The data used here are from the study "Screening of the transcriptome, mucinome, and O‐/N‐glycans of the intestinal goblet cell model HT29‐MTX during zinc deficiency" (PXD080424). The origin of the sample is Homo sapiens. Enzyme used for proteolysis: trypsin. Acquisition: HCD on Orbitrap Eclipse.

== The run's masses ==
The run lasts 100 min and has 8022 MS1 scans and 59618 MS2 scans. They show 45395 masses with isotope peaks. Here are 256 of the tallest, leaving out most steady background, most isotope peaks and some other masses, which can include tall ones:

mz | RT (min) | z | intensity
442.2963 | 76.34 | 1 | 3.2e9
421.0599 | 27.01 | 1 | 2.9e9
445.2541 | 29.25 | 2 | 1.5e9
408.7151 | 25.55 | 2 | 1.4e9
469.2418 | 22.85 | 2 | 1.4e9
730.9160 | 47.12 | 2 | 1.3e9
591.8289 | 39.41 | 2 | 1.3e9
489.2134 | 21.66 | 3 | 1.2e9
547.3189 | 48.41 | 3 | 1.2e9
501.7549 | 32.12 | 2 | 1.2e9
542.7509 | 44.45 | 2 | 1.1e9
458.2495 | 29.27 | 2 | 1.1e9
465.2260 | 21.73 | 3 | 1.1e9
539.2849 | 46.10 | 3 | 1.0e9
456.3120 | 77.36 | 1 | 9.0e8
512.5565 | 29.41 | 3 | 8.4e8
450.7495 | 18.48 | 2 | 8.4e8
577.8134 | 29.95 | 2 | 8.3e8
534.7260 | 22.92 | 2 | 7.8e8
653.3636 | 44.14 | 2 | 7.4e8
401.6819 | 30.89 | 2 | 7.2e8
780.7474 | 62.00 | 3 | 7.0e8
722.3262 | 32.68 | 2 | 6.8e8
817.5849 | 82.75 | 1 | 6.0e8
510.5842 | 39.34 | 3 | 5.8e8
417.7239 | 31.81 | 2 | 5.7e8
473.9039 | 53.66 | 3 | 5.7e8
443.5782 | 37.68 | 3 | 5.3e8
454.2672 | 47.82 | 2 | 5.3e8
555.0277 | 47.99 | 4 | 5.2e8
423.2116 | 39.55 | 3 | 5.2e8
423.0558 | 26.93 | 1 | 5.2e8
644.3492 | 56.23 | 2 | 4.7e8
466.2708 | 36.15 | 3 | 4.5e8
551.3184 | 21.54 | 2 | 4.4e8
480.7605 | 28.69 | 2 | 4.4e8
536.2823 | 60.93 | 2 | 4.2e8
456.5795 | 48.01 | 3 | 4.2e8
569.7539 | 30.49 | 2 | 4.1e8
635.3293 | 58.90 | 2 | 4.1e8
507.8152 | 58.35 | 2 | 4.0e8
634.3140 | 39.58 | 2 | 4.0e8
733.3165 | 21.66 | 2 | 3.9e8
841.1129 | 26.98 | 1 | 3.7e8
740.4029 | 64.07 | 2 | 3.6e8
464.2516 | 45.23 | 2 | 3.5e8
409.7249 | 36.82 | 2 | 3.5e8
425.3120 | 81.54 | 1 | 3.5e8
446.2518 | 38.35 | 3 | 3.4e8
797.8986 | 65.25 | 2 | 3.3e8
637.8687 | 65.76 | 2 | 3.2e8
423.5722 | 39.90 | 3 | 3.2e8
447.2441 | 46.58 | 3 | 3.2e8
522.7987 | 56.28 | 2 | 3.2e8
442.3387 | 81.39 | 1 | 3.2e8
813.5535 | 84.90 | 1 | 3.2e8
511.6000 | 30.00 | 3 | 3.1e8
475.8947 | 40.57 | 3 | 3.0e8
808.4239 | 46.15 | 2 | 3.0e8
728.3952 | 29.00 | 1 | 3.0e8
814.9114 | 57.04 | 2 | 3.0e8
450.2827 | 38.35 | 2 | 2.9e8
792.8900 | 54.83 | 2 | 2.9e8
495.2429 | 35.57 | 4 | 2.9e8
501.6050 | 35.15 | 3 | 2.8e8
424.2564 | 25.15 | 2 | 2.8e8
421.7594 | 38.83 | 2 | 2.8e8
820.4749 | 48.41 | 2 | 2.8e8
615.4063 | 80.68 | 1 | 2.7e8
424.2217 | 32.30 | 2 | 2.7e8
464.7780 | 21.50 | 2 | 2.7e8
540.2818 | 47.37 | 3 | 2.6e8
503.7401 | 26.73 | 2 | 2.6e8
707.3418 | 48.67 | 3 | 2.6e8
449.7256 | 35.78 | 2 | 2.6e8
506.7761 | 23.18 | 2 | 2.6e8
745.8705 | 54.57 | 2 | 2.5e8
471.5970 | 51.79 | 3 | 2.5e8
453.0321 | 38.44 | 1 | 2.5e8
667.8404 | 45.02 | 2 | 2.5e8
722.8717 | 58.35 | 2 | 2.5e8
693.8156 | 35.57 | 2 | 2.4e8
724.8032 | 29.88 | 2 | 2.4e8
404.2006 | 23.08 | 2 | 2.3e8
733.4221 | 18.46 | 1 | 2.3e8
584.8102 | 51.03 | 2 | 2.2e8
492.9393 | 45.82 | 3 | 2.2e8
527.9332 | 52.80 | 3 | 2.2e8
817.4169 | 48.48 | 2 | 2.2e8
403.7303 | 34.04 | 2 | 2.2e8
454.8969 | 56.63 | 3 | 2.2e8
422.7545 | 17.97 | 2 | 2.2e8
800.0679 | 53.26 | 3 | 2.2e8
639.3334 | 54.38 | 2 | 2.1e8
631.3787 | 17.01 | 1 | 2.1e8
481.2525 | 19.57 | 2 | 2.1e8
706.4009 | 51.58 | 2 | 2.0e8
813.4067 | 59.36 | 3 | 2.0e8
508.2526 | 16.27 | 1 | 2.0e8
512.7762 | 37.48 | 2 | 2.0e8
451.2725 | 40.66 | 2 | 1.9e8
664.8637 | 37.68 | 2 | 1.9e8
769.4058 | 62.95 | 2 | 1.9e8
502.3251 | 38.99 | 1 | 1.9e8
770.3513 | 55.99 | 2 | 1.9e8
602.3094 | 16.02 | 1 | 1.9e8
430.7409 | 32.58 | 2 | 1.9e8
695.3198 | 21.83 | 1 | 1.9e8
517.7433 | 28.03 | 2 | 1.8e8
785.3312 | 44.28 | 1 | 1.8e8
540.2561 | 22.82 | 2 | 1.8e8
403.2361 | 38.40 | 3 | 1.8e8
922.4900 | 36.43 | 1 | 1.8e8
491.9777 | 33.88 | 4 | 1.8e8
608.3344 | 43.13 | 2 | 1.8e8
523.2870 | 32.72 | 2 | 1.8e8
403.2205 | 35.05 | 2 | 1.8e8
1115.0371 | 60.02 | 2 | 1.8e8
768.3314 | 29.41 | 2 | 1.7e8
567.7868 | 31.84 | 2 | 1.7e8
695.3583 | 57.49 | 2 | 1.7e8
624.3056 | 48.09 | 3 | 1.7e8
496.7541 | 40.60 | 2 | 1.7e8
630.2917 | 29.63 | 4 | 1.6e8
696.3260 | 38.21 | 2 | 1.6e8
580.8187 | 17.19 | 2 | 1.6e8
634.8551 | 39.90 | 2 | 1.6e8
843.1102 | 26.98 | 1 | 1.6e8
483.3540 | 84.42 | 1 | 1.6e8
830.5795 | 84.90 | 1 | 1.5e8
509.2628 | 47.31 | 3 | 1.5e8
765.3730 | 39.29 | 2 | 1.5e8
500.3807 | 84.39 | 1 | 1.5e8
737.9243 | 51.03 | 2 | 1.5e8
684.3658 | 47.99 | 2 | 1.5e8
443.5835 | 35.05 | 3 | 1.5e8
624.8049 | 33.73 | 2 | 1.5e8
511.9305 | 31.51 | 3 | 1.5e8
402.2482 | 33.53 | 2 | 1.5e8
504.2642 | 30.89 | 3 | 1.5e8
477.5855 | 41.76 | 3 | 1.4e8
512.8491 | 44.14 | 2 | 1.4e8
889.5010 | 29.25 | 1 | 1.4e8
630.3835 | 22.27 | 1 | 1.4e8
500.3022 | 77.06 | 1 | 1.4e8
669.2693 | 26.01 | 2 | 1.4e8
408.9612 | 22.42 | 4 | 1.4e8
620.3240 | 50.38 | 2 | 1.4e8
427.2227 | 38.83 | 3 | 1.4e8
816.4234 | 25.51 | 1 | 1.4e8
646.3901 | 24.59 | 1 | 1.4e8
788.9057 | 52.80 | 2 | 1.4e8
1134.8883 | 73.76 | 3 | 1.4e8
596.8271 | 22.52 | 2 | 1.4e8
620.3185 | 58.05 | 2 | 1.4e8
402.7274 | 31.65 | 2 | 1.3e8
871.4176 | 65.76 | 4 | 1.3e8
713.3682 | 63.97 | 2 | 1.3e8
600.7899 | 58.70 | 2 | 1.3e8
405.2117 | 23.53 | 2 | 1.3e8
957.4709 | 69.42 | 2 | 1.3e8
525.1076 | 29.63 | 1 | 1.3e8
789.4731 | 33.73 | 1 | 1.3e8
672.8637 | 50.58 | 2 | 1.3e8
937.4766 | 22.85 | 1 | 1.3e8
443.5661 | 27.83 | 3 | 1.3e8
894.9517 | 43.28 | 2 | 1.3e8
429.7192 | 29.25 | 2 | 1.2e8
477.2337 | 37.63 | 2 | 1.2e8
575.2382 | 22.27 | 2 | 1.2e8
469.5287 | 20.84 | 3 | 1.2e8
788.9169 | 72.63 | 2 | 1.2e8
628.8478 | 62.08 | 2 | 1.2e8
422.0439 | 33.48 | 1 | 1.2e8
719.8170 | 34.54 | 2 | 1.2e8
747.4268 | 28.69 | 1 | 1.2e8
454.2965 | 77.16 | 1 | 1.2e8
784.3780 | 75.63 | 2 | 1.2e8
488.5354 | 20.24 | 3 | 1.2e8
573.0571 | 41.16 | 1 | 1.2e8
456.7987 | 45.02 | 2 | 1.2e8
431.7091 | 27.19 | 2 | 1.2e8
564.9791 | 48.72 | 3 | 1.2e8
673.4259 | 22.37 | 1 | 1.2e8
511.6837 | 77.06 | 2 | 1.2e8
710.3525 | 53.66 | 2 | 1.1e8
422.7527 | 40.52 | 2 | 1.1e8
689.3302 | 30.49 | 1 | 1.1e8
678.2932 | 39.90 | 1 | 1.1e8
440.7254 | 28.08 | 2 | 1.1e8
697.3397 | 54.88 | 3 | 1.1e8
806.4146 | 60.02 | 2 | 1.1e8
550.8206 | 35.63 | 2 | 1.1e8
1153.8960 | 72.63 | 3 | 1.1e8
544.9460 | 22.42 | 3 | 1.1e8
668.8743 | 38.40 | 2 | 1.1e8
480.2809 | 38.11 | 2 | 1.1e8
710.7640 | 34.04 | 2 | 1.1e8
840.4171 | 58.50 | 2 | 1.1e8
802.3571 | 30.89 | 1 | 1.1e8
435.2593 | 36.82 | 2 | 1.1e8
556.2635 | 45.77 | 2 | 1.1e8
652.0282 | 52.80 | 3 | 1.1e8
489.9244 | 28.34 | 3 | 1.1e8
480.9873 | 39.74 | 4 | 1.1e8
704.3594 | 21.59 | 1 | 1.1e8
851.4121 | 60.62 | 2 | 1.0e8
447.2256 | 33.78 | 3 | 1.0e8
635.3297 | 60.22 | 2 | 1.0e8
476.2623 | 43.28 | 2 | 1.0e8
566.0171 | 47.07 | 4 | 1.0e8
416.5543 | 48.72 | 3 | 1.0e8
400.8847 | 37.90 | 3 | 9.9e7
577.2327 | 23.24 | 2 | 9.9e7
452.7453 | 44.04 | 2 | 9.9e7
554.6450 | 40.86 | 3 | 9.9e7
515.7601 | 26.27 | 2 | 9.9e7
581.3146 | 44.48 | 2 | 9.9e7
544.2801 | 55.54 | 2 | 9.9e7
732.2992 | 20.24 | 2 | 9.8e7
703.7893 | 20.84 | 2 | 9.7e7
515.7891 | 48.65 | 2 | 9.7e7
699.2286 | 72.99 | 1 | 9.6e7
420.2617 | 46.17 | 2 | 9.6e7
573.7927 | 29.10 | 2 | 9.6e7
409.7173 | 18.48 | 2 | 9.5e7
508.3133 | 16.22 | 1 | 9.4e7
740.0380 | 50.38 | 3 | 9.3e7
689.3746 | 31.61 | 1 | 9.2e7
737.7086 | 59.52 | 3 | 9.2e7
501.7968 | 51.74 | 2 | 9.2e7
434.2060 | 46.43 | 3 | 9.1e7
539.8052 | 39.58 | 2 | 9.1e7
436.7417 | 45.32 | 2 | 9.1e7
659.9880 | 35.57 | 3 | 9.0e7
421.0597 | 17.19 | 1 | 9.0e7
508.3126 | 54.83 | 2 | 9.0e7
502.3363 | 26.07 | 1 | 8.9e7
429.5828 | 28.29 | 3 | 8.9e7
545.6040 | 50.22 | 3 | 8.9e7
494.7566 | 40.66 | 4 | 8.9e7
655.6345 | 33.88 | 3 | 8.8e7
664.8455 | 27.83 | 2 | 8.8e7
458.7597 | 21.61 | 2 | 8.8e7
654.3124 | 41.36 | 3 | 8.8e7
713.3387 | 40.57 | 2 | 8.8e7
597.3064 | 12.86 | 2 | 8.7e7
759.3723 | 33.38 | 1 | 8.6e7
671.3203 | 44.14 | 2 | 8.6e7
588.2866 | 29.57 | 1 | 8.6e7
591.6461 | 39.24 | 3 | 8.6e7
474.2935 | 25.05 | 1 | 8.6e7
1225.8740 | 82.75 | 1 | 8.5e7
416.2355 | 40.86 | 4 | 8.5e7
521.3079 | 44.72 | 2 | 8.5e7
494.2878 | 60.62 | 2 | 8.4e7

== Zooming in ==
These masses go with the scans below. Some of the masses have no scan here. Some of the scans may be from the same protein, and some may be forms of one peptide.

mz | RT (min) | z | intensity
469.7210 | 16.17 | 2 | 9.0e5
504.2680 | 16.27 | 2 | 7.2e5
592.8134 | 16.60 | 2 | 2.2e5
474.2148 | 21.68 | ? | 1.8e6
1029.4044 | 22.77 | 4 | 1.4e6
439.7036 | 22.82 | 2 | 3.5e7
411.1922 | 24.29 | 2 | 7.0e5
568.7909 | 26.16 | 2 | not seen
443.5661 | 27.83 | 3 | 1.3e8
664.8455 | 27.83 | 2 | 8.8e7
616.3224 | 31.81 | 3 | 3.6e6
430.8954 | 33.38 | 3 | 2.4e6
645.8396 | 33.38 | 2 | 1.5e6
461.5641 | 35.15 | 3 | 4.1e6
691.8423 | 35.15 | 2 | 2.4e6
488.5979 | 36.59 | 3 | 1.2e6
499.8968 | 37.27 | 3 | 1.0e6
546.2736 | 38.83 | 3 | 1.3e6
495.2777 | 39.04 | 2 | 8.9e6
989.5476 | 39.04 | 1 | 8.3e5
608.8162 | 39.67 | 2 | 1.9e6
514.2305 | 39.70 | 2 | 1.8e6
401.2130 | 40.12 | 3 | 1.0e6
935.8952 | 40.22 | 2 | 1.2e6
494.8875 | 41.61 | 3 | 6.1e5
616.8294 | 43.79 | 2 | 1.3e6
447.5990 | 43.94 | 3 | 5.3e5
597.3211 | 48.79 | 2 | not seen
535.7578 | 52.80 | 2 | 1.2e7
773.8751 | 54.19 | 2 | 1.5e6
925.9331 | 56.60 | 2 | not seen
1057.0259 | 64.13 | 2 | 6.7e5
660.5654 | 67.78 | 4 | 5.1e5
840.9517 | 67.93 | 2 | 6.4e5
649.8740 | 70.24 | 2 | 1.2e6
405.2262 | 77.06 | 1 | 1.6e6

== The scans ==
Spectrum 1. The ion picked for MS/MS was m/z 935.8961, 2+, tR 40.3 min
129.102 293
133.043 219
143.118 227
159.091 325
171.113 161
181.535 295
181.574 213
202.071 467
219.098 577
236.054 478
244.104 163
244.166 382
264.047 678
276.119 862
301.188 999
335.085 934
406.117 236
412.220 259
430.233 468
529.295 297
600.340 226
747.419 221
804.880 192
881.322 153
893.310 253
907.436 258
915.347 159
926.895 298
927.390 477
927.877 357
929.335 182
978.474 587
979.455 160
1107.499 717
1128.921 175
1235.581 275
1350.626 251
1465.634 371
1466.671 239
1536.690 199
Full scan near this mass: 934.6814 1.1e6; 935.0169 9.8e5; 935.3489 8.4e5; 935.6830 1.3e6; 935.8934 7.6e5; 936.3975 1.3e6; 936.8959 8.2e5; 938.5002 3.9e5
Peak labels: -
Top hit: no peptide assigned

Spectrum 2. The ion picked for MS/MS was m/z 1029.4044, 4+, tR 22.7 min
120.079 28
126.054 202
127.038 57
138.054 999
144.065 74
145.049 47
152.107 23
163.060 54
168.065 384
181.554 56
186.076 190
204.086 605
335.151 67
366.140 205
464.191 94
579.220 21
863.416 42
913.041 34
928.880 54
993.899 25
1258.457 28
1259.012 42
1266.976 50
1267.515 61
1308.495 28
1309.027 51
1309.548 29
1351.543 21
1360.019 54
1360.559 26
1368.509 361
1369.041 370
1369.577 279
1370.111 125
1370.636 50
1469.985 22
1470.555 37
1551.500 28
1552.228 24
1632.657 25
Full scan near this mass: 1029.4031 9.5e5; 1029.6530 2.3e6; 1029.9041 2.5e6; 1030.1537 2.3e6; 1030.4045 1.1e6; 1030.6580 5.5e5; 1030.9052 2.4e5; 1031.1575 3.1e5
Peak labels: -
Top hit: unassigned

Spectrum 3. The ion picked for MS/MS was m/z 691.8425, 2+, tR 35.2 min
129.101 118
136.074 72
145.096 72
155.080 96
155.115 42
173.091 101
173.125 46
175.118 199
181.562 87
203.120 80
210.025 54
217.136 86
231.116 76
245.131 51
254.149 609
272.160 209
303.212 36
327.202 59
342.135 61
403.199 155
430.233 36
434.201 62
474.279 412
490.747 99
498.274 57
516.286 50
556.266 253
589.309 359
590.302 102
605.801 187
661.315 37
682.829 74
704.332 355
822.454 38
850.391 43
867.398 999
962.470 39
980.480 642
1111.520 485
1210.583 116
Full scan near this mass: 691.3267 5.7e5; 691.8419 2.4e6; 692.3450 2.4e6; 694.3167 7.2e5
Peak labels: 175.12 [y1], 303.21 [y2], 474.28 [y4], 589.31 [y5], 704.33 [y6], 867.40 [y7], 434.20 [y7^2+], 980.48 [y8], 490.75 [y8^2+], 1111.52 [y9], 556.27 [y9^2+], 1210.58 [y10], 605.80 [y10^2+], 173.09 [b2], 272.16 [b3], 403.20 [b4], 516.29 [b5], 962.47 [y8-18], 155.08 [b2-18], 254.15 [b3-18], 498.27 [b5-18], 145.10 [a2], 682.83 [prec-18^2+], 203.12 [internal VM-28], 217.14 [internal ML-28], 231.12 [internal VM], 245.13 [internal ML], 136.07 [imm(Y)]
Top hit: ATVMLYDDGNKR (very high, 99%)

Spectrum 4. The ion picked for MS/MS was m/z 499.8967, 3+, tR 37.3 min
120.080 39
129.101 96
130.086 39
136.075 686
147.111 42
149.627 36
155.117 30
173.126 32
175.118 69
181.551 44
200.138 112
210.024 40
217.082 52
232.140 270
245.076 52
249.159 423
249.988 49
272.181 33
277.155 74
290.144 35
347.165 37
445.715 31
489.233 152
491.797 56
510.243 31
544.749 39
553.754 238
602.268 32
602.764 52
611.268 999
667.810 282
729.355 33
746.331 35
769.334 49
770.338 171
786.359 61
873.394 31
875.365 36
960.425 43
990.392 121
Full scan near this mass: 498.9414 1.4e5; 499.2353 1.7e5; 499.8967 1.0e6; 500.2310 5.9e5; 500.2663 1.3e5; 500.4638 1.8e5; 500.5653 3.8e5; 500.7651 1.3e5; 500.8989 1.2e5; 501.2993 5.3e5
Peak labels: 175.12 [y1], 232.14 [y2], 347.17 [y3], 445.72 [y8^2+], 489.23 [y9^2+], 553.75 [y10^2+], 611.27 [y11^2+], 667.81 [y12^2+], 277.16 [b2], 786.36 [y7-17], 873.39 [y8-17], 960.43 [y9-17], 544.75 [y10-18^2+], 602.27 [y11-18^2+], 249.16 [a2], 217.08 [internal ES], 245.08 [internal DE], 136.08 [imm(Y)]
Top hit: YLDESSGGWRDGR (very high, 99%)

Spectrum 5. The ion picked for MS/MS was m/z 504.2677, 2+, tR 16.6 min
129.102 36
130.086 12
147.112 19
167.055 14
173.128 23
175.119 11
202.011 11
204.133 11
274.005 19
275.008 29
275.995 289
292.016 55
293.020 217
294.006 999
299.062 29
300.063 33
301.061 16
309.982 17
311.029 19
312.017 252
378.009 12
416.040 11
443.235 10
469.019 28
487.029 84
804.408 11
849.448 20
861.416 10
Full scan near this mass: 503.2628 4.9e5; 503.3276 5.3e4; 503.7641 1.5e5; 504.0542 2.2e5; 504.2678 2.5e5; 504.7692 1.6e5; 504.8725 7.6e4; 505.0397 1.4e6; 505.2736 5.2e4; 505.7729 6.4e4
Peak labels: 147.11 [y1], 204.13 [y2], 849.45 [y8], 443.24 [b5], 861.42 [b9], 129.10 [y1-18], 130.09 [y1-17]
Top hit: GTGARPYTGK (high, 90%)

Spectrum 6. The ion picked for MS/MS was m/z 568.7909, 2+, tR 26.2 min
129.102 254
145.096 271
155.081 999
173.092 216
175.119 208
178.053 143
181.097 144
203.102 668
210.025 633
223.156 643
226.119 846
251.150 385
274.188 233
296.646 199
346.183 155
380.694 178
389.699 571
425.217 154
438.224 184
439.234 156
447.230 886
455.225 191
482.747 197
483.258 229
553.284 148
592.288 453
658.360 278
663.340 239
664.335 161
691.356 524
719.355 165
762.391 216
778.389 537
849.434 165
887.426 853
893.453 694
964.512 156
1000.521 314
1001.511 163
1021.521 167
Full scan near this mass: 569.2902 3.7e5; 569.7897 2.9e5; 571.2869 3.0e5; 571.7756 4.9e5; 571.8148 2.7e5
Peak labels: 203.10 [y2], 439.23 [y4], 893.45 [y8], 447.23 [y8^2+], 482.75 [y9^2+], 173.09 [b2], 1021.52 [b10], 778.39 [y7-18], 389.70 [y7-18^2+], 438.22 [y8-18^2+], 155.08 [b2-18], 226.12 [b3-18], 145.10 [a2], 455.23 [internal PQTQ], 592.29 [internal PQTQH], 691.36 [internal PQTQHV]
Top hit: ATAPQTQHVSP (very high, 99%)

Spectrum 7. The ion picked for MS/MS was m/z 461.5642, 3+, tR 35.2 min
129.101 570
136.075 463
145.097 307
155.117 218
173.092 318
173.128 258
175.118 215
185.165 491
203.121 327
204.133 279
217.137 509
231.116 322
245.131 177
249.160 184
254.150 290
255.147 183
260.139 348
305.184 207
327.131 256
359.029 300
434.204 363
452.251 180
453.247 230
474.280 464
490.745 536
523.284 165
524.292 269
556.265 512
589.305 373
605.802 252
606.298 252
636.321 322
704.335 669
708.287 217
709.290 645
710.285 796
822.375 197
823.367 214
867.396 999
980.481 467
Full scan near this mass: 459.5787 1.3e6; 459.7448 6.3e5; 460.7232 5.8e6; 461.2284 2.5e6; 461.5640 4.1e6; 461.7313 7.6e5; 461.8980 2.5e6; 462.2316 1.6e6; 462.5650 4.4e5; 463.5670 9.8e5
The same neutral mass as scan 3, at another charge and at about the same time. Recurring here: scan 3's y5, y6, y7, y7^2+, y8, y8^2+, y9^2+ and y10^2+.
Peak labels: 175.12 [y1], 474.28 [y4], 589.31 [y5], 704.34 [y6], 867.40 [y7], 434.20 [y7^2+], 980.48 [y8], 490.75 [y8^2+], 556.27 [y9^2+], 605.80 [y10^2+], 173.09 [b2], 254.15 [b3-18], 145.10 [a2], 203.12 [internal VM-28], 217.14 [internal ML-28], 231.12 [internal VM], 245.13 [internal ML], 136.08 [imm(Y)], 606.30 [y10^2+ isotope]
Top hit: ATVMLYDDGNKR (very high, 99%)

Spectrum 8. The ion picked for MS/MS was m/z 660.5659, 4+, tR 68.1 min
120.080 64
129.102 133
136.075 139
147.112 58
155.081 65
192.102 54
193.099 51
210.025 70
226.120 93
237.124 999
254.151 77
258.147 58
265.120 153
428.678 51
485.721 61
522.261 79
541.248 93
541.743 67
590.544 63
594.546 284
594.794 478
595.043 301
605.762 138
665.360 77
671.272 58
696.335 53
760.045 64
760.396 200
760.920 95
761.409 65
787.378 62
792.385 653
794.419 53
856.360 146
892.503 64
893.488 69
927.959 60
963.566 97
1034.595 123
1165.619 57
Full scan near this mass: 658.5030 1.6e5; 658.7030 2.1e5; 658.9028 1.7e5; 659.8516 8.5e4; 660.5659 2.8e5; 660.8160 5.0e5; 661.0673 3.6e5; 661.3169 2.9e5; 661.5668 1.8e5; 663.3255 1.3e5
Peak labels: 147.11 [y1], 665.36 [y5], 892.50 [y7], 963.57 [y8], 1034.60 [y9], 1165.62 [y10], 760.40 [y13^2+], 760.05 [y20^3+], 792.39 [y21^3+], 265.12 [b2], 129.10 [y1-18], 258.15 [y2-18], 237.12 [a2], 155.08 [internal PG], 226.12 [internal PQ], 254.15 [internal PGV], 120.08 [imm(F)], 136.08 [imm(Y)]
Top hit: TYPGVMHSSC[Carbamidomethyl]PQEMAAVKEFLEK (high, 90%)

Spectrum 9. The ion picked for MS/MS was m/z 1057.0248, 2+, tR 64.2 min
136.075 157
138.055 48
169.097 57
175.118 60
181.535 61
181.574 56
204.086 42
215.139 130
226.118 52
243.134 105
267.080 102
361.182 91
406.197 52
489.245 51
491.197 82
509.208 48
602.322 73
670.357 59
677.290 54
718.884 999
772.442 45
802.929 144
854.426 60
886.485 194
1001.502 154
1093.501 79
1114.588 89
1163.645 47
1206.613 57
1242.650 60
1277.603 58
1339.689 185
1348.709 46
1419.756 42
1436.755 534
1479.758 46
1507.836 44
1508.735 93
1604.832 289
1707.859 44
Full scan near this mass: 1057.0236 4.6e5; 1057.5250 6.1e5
Peak labels: 175.12 [y1], 361.18 [y3], 489.25 [y4], 602.32 [y5], 772.44 [y7], 886.49 [y8], 1001.50 [y9], 1114.59 [y10], 1242.65 [y11], 1339.69 [y12], 670.36 [y12^2+], 1436.76 [y13], 718.88 [y13^2+], 1604.83 [y15], 802.93 [y15^2+], 1707.86 [y16], 854.43 [y16^2+], 243.13 [b2], 406.20 [b3], 509.21 [b4], 677.29 [b6], 491.20 [b4-18], 215.14 [a2], 169.10 [internal PA], 226.12 [internal PQ], 267.08 [internal YC], 136.08 [imm(Y)]
Top hit: EIYCPAPPQIDNGIIQGER (very high, 99%)

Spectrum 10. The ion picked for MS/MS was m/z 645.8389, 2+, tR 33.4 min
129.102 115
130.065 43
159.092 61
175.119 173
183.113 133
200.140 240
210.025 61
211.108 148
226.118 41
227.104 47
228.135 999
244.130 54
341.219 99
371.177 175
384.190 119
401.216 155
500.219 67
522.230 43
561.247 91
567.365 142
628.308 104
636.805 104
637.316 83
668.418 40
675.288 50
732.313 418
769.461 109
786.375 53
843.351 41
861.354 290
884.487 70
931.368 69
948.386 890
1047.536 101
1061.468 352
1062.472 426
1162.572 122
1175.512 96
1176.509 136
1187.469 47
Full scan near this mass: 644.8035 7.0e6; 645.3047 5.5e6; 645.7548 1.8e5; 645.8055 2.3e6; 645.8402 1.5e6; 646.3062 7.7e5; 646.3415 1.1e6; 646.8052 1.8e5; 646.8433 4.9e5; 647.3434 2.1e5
Peak labels: 175.12 [y1], 567.37 [y5], 668.42 [y6], 769.46 [y7], 884.49 [y8], 1047.54 [y9], 1162.57 [y10], 244.13 [b2], 226.12 [b2-18], 227.10 [b2-17], 637.32 [prec-17^2+]
Top hit: KDYDTTPPVVR (high, 90%)
Apparently also in the isolation window: INISEGNC[Carbamidomethyl]PER (2+, m/z 644.80): 228.14 [b2], 341.22 [b3], 401.22 [y3], 561.25 [y4], 675.29 [y5], 732.31 [y6], 861.35 [y7], 948.39 [y8], 1061.47 [y9], 1175.51 [y10]

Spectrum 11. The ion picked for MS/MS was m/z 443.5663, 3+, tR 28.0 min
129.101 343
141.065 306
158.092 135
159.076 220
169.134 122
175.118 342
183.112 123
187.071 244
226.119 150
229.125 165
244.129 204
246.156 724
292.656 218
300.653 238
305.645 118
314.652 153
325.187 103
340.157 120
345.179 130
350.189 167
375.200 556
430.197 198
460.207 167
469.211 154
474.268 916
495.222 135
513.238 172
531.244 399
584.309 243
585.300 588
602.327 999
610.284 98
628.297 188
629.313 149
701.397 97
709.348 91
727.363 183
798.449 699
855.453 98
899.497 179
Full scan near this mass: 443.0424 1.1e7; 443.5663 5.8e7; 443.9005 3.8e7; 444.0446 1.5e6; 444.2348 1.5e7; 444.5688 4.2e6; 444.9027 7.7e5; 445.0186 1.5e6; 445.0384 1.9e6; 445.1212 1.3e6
Peak labels: 175.12 [y1], 246.16 [y2], 899.50 [y8], 159.08 [b2], 430.20 [b5], 158.09 [y1-17], 229.13 [y2-17], 141.07 [b2-18], 469.21 [b6-18]
Top hit: SAAEAGGVFHRAR (high, 85%)

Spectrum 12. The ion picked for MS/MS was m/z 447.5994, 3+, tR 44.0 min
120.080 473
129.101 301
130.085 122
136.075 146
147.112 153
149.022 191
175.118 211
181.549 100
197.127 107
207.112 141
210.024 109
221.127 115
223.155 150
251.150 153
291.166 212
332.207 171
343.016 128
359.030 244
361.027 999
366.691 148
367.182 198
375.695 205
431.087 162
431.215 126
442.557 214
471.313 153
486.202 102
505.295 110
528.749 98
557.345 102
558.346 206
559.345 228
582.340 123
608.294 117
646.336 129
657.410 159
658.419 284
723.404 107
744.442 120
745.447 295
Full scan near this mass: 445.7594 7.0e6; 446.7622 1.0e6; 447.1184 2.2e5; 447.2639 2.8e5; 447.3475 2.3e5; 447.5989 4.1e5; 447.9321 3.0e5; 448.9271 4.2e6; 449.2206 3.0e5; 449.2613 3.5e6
Peak labels: 147.11 [y1], 646.34 [y6], 129.10 [y1-18], 130.09 [y1-17]
Top hit: QILQVIEAEGLK (low, 60%); or KEPAVLELEGKK (very low, 5%)

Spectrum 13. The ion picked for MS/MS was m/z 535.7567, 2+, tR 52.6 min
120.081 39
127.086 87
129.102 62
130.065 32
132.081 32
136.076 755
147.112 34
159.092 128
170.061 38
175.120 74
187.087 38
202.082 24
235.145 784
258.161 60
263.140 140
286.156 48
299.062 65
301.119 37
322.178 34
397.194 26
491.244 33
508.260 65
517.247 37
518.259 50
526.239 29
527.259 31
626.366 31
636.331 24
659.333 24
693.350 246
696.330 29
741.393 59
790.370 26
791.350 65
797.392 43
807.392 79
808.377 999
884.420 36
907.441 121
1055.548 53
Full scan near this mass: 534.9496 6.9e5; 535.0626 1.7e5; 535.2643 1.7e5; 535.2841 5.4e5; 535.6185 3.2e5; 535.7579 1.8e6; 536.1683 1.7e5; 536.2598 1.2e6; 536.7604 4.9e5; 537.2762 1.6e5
Peak labels: 147.11 [y1], 397.19 [y3], 526.24 [y4], 696.33 [y6], 797.39 [y7], 884.42 [y8], 129.10 [y1-18], 527.26 [b5-18], 120.08 [imm(F)], 159.09 [imm(W)]
Top hit: WSTAVEFCK (high, 90%)

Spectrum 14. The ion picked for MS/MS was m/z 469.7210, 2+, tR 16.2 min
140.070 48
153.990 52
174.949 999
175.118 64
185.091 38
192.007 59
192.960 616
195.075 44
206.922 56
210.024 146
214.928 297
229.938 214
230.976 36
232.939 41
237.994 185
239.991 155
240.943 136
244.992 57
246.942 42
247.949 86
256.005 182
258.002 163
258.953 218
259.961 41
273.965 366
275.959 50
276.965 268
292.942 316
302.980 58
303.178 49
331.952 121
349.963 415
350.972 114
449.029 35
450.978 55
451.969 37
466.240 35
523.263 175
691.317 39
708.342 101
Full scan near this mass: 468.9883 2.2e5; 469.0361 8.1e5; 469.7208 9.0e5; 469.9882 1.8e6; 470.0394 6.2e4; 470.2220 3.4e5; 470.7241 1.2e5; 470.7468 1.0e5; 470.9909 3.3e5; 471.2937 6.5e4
Peak labels: 175.12 [y1], 303.18 [y2], 466.24 [y3], 523.26 [y4], 708.34 [y6], 691.32 [y6-17]
Top hit: ETGQGYQR (high, 90%)

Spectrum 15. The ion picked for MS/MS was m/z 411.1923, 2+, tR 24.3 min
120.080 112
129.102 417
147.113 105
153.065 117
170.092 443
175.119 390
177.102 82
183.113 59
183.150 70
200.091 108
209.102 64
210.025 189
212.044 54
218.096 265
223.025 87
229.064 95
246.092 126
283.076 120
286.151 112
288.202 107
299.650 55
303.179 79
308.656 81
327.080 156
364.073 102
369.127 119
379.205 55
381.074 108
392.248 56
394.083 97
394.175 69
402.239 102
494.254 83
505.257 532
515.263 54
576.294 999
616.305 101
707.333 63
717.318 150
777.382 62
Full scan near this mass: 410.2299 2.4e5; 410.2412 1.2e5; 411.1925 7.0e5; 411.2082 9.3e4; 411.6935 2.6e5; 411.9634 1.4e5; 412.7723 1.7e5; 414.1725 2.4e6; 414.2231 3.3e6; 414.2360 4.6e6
Peak labels: 175.12 [y1], 303.18 [y2], 505.26 [y4], 576.29 [y5], 707.33 [y6], 246.09 [b2], 286.15 [y2-17], 229.06 [b2-17], 218.10 [a2]
Top hit: NMACVQR (very high, 99%)

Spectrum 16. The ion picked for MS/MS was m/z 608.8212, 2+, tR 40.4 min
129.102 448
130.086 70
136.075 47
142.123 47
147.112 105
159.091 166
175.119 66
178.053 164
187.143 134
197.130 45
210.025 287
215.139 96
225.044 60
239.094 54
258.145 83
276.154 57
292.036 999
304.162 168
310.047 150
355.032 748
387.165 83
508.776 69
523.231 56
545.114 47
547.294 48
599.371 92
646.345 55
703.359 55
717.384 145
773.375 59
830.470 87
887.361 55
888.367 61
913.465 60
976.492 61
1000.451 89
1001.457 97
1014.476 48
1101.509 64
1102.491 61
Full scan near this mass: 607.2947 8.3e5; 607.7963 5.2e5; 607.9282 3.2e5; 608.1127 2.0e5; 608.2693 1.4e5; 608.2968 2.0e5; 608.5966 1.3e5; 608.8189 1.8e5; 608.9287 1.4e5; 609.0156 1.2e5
Peak labels: 175.12 [y1], 304.16 [y2], 547.29 [y4], 646.35 [y5], 717.38 [y6], 830.47 [y7], 508.78 [y8^2+], 387.17 [b3], 913.47 [b8], 159.09 [imm(W)]
Top hit: AEWLAVKDER (very high, 99%)

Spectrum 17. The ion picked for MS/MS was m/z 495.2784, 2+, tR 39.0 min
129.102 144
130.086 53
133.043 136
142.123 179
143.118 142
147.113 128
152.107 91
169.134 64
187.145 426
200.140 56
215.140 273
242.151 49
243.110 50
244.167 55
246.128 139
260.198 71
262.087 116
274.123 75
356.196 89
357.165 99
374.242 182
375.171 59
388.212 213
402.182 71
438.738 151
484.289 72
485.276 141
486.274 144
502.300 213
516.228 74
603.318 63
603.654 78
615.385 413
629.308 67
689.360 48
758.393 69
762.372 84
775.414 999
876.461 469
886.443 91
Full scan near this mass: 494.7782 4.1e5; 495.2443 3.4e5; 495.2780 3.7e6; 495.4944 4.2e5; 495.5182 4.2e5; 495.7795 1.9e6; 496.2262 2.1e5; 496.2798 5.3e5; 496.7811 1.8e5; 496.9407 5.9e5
Peak labels: 147.11 [y1], 260.20 [y2], 374.24 [y3], 502.30 [y4], 615.39 [y5], 775.41 [y6], 388.21 [y6^2+], 876.46 [y7], 438.74 [y7^2+], 215.14 [b2], 375.17 [b3], 129.10 [y1-18], 130.09 [y1-17], 484.29 [y4-18], 485.28 [y4-17], 758.39 [y6-17], 357.17 [b3-18], 187.15 [a2], 486.27 [prec-18^2+], 242.15 [internal LQ], 243.11 [internal QN], 246.13 [internal C[Carbamidomethyl]L-28], 262.09 [internal TC[Carbamidomethyl]], 274.12 [internal C[Carbamidomethyl]L], 356.20 [internal LQN], 402.18 [internal C[Carbamidomethyl]LQ], 516.23 [internal C[Carbamidomethyl]LQN], 133.04 [imm(C(cam))]
Top hit: LTC[Carbamidomethyl]LQNLK (very high, 99%)

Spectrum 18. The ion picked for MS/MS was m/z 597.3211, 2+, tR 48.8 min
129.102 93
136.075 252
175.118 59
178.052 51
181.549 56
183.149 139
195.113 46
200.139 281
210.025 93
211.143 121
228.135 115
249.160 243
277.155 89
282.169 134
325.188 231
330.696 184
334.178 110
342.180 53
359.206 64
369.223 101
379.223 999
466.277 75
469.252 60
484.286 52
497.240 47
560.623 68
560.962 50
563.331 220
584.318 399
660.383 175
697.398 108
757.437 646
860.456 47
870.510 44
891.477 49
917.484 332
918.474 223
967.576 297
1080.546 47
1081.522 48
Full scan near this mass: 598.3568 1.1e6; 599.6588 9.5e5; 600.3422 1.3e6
Peak labels: 175.12 [y1], 359.21 [y3], 584.32 [y5], 697.40 [y6], 860.46 [y7], 917.48 [y8], 1080.55 [y9], 277.16 [b2], 334.18 [b3], 497.24 [b4], 342.18 [y3-17], 469.25 [y4-18], 249.16 [a2], 136.08 [imm(Y)]
Top hit: LYGYLPQPSR (very high, 99%)
Apparently also in the isolation window: NLPLPPPPPPR (2+, m/z 597.86): 228.14 [b2], 325.19 [b3], 369.22 [y3], 466.28 [y4], 563.33 [y5], 660.38 [y6], 757.44 [y7], 967.58 [y9]

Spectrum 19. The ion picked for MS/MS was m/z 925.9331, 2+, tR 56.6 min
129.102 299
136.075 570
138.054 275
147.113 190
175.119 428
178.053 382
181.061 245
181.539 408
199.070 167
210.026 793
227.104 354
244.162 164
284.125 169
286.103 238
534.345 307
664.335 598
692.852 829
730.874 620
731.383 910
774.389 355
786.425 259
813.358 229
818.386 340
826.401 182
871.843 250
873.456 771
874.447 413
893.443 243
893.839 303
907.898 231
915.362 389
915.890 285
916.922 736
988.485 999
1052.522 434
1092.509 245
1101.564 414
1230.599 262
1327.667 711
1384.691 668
Peak labels: 175.12 [y1], 534.35 [y4], 786.43 [y6], 873.46 [y7], 988.49 [y8], 1101.56 [y9], 1230.60 [y10], 1327.67 [y11], 664.34 [y11^2+], 1384.69 [y12], 692.85 [y12^2+], 774.39 [y13^2+], 199.07 [b2-18], 286.10 [b3-18], 916.92 [prec-18^2+], 227.10 [internal PE], 284.13 [internal GPE], 136.08 [imm(Y)]
Top hit: ESSYGPEIDSHDFVLR (very high, 99%)

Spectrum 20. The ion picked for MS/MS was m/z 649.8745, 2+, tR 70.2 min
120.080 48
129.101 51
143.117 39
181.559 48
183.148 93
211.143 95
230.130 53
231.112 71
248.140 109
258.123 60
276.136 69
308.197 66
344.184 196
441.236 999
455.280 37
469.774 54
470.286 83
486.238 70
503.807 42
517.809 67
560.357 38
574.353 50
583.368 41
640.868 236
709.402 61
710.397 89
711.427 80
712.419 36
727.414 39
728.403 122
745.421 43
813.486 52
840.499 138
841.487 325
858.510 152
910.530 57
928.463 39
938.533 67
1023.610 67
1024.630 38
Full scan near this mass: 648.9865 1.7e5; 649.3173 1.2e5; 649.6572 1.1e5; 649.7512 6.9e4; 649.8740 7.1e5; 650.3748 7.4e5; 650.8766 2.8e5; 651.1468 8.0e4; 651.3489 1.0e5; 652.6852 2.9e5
Peak labels: 344.18 [y3], 441.24 [y4], 910.53 [y8], 1023.61 [y9], 276.14 [b2], 745.42 [b6], 858.51 [b7], 258.12 [b2-18], 486.24 [b4-18], 727.41 [b6-18], 728.40 [b6-17], 840.50 [b7-18], 841.49 [b7-17], 938.53 [b8-17], 469.77 [b8-17^2+], 517.81 [b9-18^2+], 574.35 [b10-18^2+], 248.14 [a2], 640.87 [prec-18^2+], 183.15 [internal LP-28], 211.14 [internal LP], 308.20 [internal LPP], 120.08 [imm(F)]
Top hit: QFIDKLLPPID (very high, 99%)

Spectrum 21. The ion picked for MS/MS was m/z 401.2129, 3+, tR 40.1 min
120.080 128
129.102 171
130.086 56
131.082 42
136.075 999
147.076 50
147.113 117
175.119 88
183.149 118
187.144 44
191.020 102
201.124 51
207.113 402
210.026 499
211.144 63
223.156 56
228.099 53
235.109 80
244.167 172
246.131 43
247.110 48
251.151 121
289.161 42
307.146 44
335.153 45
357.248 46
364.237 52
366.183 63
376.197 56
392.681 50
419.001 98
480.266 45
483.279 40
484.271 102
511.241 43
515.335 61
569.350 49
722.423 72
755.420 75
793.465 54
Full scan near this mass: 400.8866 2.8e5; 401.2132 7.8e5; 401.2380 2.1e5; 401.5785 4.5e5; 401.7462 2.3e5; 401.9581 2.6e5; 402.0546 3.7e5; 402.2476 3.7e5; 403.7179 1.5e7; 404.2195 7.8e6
Peak labels: 175.12 [y1], 289.16 [y2], 484.27 [y8^2+], 235.11 [b2], 207.11 [a2], 136.08 [imm(Y)]
Top hit: YASINAHRNR (moderate, 80%)

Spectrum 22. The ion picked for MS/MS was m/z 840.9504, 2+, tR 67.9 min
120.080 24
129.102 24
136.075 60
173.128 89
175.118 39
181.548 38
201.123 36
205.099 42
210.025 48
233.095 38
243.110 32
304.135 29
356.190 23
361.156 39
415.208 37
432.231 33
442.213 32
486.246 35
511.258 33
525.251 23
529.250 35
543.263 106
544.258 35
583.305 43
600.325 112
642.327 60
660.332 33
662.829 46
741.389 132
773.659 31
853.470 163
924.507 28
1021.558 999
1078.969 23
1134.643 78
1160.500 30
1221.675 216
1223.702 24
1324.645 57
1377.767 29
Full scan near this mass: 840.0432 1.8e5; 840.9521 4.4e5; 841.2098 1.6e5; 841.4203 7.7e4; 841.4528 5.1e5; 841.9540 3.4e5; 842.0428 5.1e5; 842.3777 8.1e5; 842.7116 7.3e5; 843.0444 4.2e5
Peak labels: 175.12 [y1], 432.23 [y3], 600.33 [y5], 853.47 [y8], 924.51 [y9], 1021.56 [y10], 1134.64 [y11], 1221.68 [y12], 1377.77 [y14], 233.10 [b2], 304.14 [b3], 361.16 [b4], 415.21 [y3-17], 486.25 [y4-17], 583.31 [y5-17], 442.21 [b5-18], 529.25 [b6-18], 642.33 [b7-18], 205.10 [a2], 173.13 [internal SL-28], 201.12 [internal SL]
Top hit: TMAGVSLPAPGVPAWAR (very high, 99%)

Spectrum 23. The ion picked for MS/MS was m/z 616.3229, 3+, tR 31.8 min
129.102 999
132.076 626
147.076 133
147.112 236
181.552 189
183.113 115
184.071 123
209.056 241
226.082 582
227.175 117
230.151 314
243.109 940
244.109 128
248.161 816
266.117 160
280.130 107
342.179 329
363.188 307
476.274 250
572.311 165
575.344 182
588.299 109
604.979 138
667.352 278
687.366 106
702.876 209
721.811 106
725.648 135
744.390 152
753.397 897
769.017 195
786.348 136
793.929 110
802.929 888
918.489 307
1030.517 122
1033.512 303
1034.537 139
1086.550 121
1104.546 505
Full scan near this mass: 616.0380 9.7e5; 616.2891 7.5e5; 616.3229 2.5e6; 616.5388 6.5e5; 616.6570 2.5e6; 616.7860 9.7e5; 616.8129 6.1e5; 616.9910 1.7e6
Peak labels: 147.11 [y1], 248.16 [y2], 363.19 [y3], 476.27 [y4], 575.34 [y5], 918.49 [y9], 1033.51 [y10], 1104.55 [y11], 667.35 [y13^2+], 702.88 [y14^2+], 753.40 [y15^2+], 802.93 [y16^2+], 243.11 [b2], 342.18 [b3], 129.10 [y1-18], 230.15 [y2-18], 1086.55 [y11-18], 744.39 [y15-18^2+], 793.93 [y16-18^2+], 226.08 [b2-17]
Top hit: NQVTATKADGGTQVIDTK (very high, 99%)

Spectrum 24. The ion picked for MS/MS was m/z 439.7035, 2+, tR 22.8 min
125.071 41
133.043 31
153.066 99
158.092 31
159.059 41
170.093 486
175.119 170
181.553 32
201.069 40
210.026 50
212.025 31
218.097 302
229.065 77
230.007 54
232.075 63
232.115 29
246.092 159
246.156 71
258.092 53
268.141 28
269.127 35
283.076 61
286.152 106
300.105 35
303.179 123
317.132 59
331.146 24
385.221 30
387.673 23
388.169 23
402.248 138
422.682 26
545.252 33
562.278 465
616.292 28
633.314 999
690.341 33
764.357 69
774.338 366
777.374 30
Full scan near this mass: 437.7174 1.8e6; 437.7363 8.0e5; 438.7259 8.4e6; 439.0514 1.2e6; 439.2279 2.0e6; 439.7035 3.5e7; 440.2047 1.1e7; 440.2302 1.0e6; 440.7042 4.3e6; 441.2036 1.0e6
Against scan 15, this peptide measures about 57.02 Da heavier. Shared peaks include scan 15's b2, y1 and y2. Shifted by that mass: that scan's y4 to 562.28, y5 to 633.31, y6 to 764.36.
Peak labels: 175.12 [y1], 303.18 [y2], 402.25 [y3], 562.28 [y4], 633.31 [y5], 764.36 [y6], 246.09 [b2], 317.13 [b3], 158.09 [y1-17], 286.15 [y2-17], 385.22 [y3-17], 545.25 [y4-17], 616.29 [y5-17], 229.07 [b2-17], 300.11 [b3-17], 218.10 [a2], 232.08 [internal AC[Carbamidomethyl]], 331.15 [internal AC[Carbamidomethyl]V], 388.17 [internal C[Carbamidomethyl]VQ], 133.04 [imm(C(cam))]
Top hit: NMAC[Carbamidomethyl]VQR (very high, 99%)

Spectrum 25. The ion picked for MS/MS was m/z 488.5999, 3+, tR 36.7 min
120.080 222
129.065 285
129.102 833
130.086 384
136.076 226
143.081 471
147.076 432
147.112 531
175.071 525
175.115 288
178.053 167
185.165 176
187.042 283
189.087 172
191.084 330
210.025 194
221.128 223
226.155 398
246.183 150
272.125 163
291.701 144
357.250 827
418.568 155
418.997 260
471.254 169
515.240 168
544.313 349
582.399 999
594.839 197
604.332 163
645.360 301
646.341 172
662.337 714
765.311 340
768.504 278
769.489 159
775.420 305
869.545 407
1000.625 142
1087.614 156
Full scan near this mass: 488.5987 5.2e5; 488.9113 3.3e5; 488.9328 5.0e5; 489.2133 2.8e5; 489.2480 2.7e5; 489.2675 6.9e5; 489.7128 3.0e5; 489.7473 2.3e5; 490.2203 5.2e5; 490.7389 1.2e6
Peak labels: 147.11 [y1], 357.25 [y3], 582.40 [y5], 291.70 [y5^2+], 768.50 [y7], 869.55 [y8], 1087.61 [y10], 544.31 [y10^2+], 594.84 [y11^2+], 645.36 [y12^2+], 175.07 [b2], 129.10 [y1-18], 130.09 [y1-17], 765.31 [b8-18], 147.08 [a2], 189.09 [internal ST], 226.16 [internal PK]
Top hit: SSTTSMTSVPKPLK (very high, 99%)

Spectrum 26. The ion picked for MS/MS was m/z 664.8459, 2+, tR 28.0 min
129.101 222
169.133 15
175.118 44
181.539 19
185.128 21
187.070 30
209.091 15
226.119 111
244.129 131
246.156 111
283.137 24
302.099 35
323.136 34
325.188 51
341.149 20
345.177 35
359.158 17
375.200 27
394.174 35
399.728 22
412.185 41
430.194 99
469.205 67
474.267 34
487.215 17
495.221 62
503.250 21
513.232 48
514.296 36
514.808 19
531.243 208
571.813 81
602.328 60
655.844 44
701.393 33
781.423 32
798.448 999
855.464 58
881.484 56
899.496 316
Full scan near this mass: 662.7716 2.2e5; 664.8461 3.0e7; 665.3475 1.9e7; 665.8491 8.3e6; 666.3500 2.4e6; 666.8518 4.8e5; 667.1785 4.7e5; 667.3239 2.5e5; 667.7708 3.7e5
The same neutral mass as scan 11, in a different charge state and at about the same time. Recurring here: that scan's b5, y1, y2 and y8.
Peak labels: 175.12 [y1], 246.16 [y2], 899.50 [y8], 359.16 [b4], 430.19 [b5], 487.22 [b6], 341.15 [b4-18], 412.19 [b5-18], 469.21 [b6-18], 655.84 [prec-18^2+]
Top hit: SAAEAGGVFHRAR (high, 90%)

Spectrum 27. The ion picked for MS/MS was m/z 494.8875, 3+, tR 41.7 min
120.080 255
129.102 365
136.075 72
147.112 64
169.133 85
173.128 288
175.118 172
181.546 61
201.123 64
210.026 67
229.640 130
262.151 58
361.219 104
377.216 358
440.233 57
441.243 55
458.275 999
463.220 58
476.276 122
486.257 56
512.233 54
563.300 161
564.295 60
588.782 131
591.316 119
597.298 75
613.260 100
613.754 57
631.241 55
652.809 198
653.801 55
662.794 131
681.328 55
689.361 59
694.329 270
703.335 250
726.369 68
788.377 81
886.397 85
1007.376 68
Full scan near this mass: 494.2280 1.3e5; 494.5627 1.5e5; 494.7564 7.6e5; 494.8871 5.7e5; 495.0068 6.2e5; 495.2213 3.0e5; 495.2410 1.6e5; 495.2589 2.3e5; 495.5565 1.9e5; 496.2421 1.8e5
Peak labels: 175.12 [y1], 377.22 [y3], 476.28 [y4], 591.32 [y5], 631.24 [b5], 1007.38 [b8], 458.28 [y4-18], 229.64 [y4-18^2+], 173.13 [internal VT-28], 201.12 [internal VT], 120.08 [imm(F)]
Top hit: FEHCNFNDVTTR (moderate, 70%)

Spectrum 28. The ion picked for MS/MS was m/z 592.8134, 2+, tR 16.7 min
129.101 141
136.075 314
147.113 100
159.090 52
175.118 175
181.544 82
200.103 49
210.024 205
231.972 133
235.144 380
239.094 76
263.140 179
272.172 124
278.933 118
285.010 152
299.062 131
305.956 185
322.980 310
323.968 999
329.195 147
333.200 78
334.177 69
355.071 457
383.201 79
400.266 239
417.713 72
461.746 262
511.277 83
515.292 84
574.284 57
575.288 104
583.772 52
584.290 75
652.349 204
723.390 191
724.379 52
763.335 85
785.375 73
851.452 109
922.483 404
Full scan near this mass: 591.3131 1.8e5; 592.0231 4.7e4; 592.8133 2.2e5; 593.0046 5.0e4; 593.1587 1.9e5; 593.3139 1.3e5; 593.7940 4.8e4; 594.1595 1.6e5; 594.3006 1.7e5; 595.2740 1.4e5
Peak labels: 175.12 [y1], 272.17 [y2], 400.27 [y3], 515.29 [y4], 652.35 [y5], 723.39 [y6], 851.45 [y7], 922.48 [y8], 461.75 [y8^2+], 511.28 [y9^2+], 263.14 [b2], 334.18 [b3], 417.71 [y7-17^2+], 235.14 [a2], 584.29 [prec-17^2+], 200.10 [internal AQ], 136.08 [imm(Y)]
Top hit: YVAQAHDKPR (very high, 99%)

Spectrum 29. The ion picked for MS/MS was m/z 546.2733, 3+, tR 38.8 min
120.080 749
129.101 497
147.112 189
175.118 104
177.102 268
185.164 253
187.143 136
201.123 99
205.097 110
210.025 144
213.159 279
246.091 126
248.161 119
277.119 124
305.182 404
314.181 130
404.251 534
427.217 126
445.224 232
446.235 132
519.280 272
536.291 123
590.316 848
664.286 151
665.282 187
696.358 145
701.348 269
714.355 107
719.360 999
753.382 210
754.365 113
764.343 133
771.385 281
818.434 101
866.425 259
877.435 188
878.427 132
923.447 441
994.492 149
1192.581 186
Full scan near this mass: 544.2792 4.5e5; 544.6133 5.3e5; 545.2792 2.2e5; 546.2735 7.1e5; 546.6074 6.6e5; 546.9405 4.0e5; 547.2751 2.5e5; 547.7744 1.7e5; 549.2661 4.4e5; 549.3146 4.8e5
Peak labels: 147.11 [y1], 248.16 [y2], 305.18 [y3], 404.25 [y4], 519.28 [y5], 590.32 [y6], 719.36 [y7], 866.43 [y8], 923.45 [y9], 994.49 [y10], 1192.58 [y12], 696.36 [y14^2+], 753.38 [y15^2+], 246.09 [b2], 445.22 [b4], 714.36 [b7], 771.39 [b8], 129.10 [y1-18], 701.35 [y7-18], 427.22 [b4-18], 754.37 [b8-17], 177.10 [internal GF-28], 205.10 [internal GF], 277.12 [internal FE], 314.18 [internal NKA], 120.08 [imm(F)]
Top hit: MNKAPTAGFEADVGTK (very high, 99%)

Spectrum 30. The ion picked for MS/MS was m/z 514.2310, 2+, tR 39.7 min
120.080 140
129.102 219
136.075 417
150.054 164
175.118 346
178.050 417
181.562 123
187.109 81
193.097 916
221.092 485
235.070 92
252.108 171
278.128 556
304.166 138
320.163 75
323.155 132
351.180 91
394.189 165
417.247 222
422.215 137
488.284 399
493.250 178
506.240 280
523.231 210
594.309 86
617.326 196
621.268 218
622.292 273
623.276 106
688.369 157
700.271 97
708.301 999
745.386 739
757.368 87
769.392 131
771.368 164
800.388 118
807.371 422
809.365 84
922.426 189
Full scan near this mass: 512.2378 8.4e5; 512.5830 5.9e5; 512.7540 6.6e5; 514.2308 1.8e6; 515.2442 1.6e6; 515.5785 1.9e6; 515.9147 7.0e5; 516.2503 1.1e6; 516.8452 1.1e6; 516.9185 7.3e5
Peak labels: 175.12 [y1], 278.13 [y2], 506.24 [y4], 621.27 [y5], 708.30 [y6], 807.37 [y7], 221.09 [b2], 320.16 [b3], 193.10 [a2], 187.11 [internal VS], 136.08 [imm(Y)]
Top hit: GYVSDIDCR (very high, 99%)

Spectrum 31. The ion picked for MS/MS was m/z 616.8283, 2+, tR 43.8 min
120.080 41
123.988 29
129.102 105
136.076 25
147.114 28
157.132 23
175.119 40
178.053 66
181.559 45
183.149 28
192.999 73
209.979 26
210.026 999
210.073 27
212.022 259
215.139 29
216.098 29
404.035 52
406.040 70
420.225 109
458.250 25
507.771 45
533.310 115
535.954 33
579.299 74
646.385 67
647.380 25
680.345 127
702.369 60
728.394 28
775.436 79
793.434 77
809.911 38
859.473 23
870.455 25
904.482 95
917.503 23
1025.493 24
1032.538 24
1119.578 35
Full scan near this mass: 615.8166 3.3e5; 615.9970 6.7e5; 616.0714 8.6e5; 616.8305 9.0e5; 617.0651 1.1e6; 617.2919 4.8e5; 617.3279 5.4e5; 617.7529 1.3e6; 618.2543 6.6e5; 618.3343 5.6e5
Peak labels: 175.12 [y1], 420.23 [y4], 533.31 [y5], 646.39 [y6], 775.44 [y7], 904.48 [y8], 1032.54 [y9], 1119.58 [y10], 870.46 [b8], 507.77 [y9-18^2+]
Top hit: LSQEEILGSTR (very high, 99%)

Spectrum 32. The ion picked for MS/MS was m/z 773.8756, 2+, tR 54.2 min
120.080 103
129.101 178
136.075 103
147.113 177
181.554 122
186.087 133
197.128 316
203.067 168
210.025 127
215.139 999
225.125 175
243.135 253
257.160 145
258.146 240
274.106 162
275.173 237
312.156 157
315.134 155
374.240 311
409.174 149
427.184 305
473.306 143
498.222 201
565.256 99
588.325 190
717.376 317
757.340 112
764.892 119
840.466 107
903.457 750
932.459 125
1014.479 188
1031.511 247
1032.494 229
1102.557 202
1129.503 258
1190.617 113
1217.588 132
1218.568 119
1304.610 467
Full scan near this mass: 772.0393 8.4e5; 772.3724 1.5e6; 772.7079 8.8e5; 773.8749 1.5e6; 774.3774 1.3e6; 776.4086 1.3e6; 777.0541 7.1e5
Peak labels: 147.11 [y1], 275.17 [y2], 374.24 [y3], 473.31 [y4], 588.33 [y5], 717.38 [y6], 903.46 [y7], 1031.51 [y8], 1102.56 [y9], 1217.59 [y10], 1304.61 [y11], 243.14 [b2], 129.10 [y1-18], 257.16 [y2-18], 258.15 [y2-17], 1014.48 [y8-17], 225.13 [b2-18], 312.16 [b3-18], 427.18 [b4-18], 498.22 [b5-18], 215.14 [a2], 203.07 [internal SD]
Top hit: EISDAQWEDVVQK (very high, 99%)

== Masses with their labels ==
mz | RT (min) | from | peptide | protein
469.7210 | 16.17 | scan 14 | ETGQGYQR | APOM
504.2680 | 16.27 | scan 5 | GTGARPYTGK | AARS1
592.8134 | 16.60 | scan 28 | YVAQAHDKPR | TRAP1
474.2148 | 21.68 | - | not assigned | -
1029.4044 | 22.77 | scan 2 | not assigned | -
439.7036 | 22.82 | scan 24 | NMAC[Carbamidomethyl]VQR | TAGLN2
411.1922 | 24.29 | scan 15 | NMACVQR | TAGLN2
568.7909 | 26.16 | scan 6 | ATAPQTQHVSP | EEF1D
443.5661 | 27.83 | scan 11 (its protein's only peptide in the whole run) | SAAEAGGVFHRAR | CPPED1 (rests on one peptide)
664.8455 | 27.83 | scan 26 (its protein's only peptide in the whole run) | SAAEAGGVFHRAR | CPPED1 (rests on one peptide)
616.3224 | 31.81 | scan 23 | NQVTATKADGGTQVIDTK | DLD
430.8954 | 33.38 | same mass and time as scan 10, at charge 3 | KDYDTTPPVVR | C3 of Bos taurus, a contaminant
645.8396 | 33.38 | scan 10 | KDYDTTPPVVR | C3 of Bos taurus, a contaminant
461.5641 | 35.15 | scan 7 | ATVMLYDDGNKR | VASP
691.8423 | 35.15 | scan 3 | ATVMLYDDGNKR | VASP
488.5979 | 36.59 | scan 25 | SSTTSMTSVPKPLK | PSMD2
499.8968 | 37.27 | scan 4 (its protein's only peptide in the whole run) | YLDESSGGWRDGR | DNASE2 (rests on one peptide)
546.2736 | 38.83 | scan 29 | MNKAPTAGFEADVGTK | ST3GAL1
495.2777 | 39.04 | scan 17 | LTC[Carbamidomethyl]LQNLK | CD55
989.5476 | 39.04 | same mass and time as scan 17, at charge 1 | LTC[Carbamidomethyl]LQNLK | CD55
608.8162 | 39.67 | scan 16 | AEWLAVKDER | CANT1
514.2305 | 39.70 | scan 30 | GYVSDIDCR | GCLC
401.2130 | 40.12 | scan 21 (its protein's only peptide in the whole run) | YASINAHRNR (uncertain) | TTBK2, if the peptide is right (rests on one peptide)
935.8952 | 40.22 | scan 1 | not assigned | -
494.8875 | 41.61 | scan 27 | FEHCNFNDVTTR (uncertain) | CD59, if the peptide is right
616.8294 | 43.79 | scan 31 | LSQEEILGSTR | KLC4
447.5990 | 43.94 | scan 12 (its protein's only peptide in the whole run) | QILQVIEAEGLK (uncertain) | ASXL1, if the peptide is right (rests on one peptide)
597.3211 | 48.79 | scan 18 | LYGYLPQPSR | MMP15
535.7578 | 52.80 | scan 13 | WSTAVEFCK | CD55
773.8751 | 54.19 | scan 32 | EISDAQWEDVVQK | MEA1
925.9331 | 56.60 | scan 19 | ESSYGPEIDSHDFVLR | ST3GAL1
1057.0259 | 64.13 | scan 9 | EIYCPAPPQIDNGIIQGER | CD55
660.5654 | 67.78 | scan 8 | TYPGVMHSSC[Carbamidomethyl]PQEMAAVKEFLEK | LYPLA2
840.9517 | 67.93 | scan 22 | TMAGVSLPAPGVPAWAR | MEA1
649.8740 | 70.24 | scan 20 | QFIDKLLPPID | LYPLA1
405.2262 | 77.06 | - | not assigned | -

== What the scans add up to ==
- Scans 9, 13 and 17: 3 peptides of Complement decay-accelerating factor (CD55, P08174). These scans cover residues 143-159 and 222-240 of its 381 residues.
- Scans 19 and 29: 2 peptides of CMP-N-acetylneuraminate-beta-galactosamide-alpha-2,3-sialyltransferase 1 (ST3GAL1, Q11201). These scans cover residues 153-184 of its 340 residues.
- Scans 22 and 32: 2 peptides of Male-enhanced antigen 1 (MEA1, Q16626). These scans cover residues 144-173 of its 185 residues.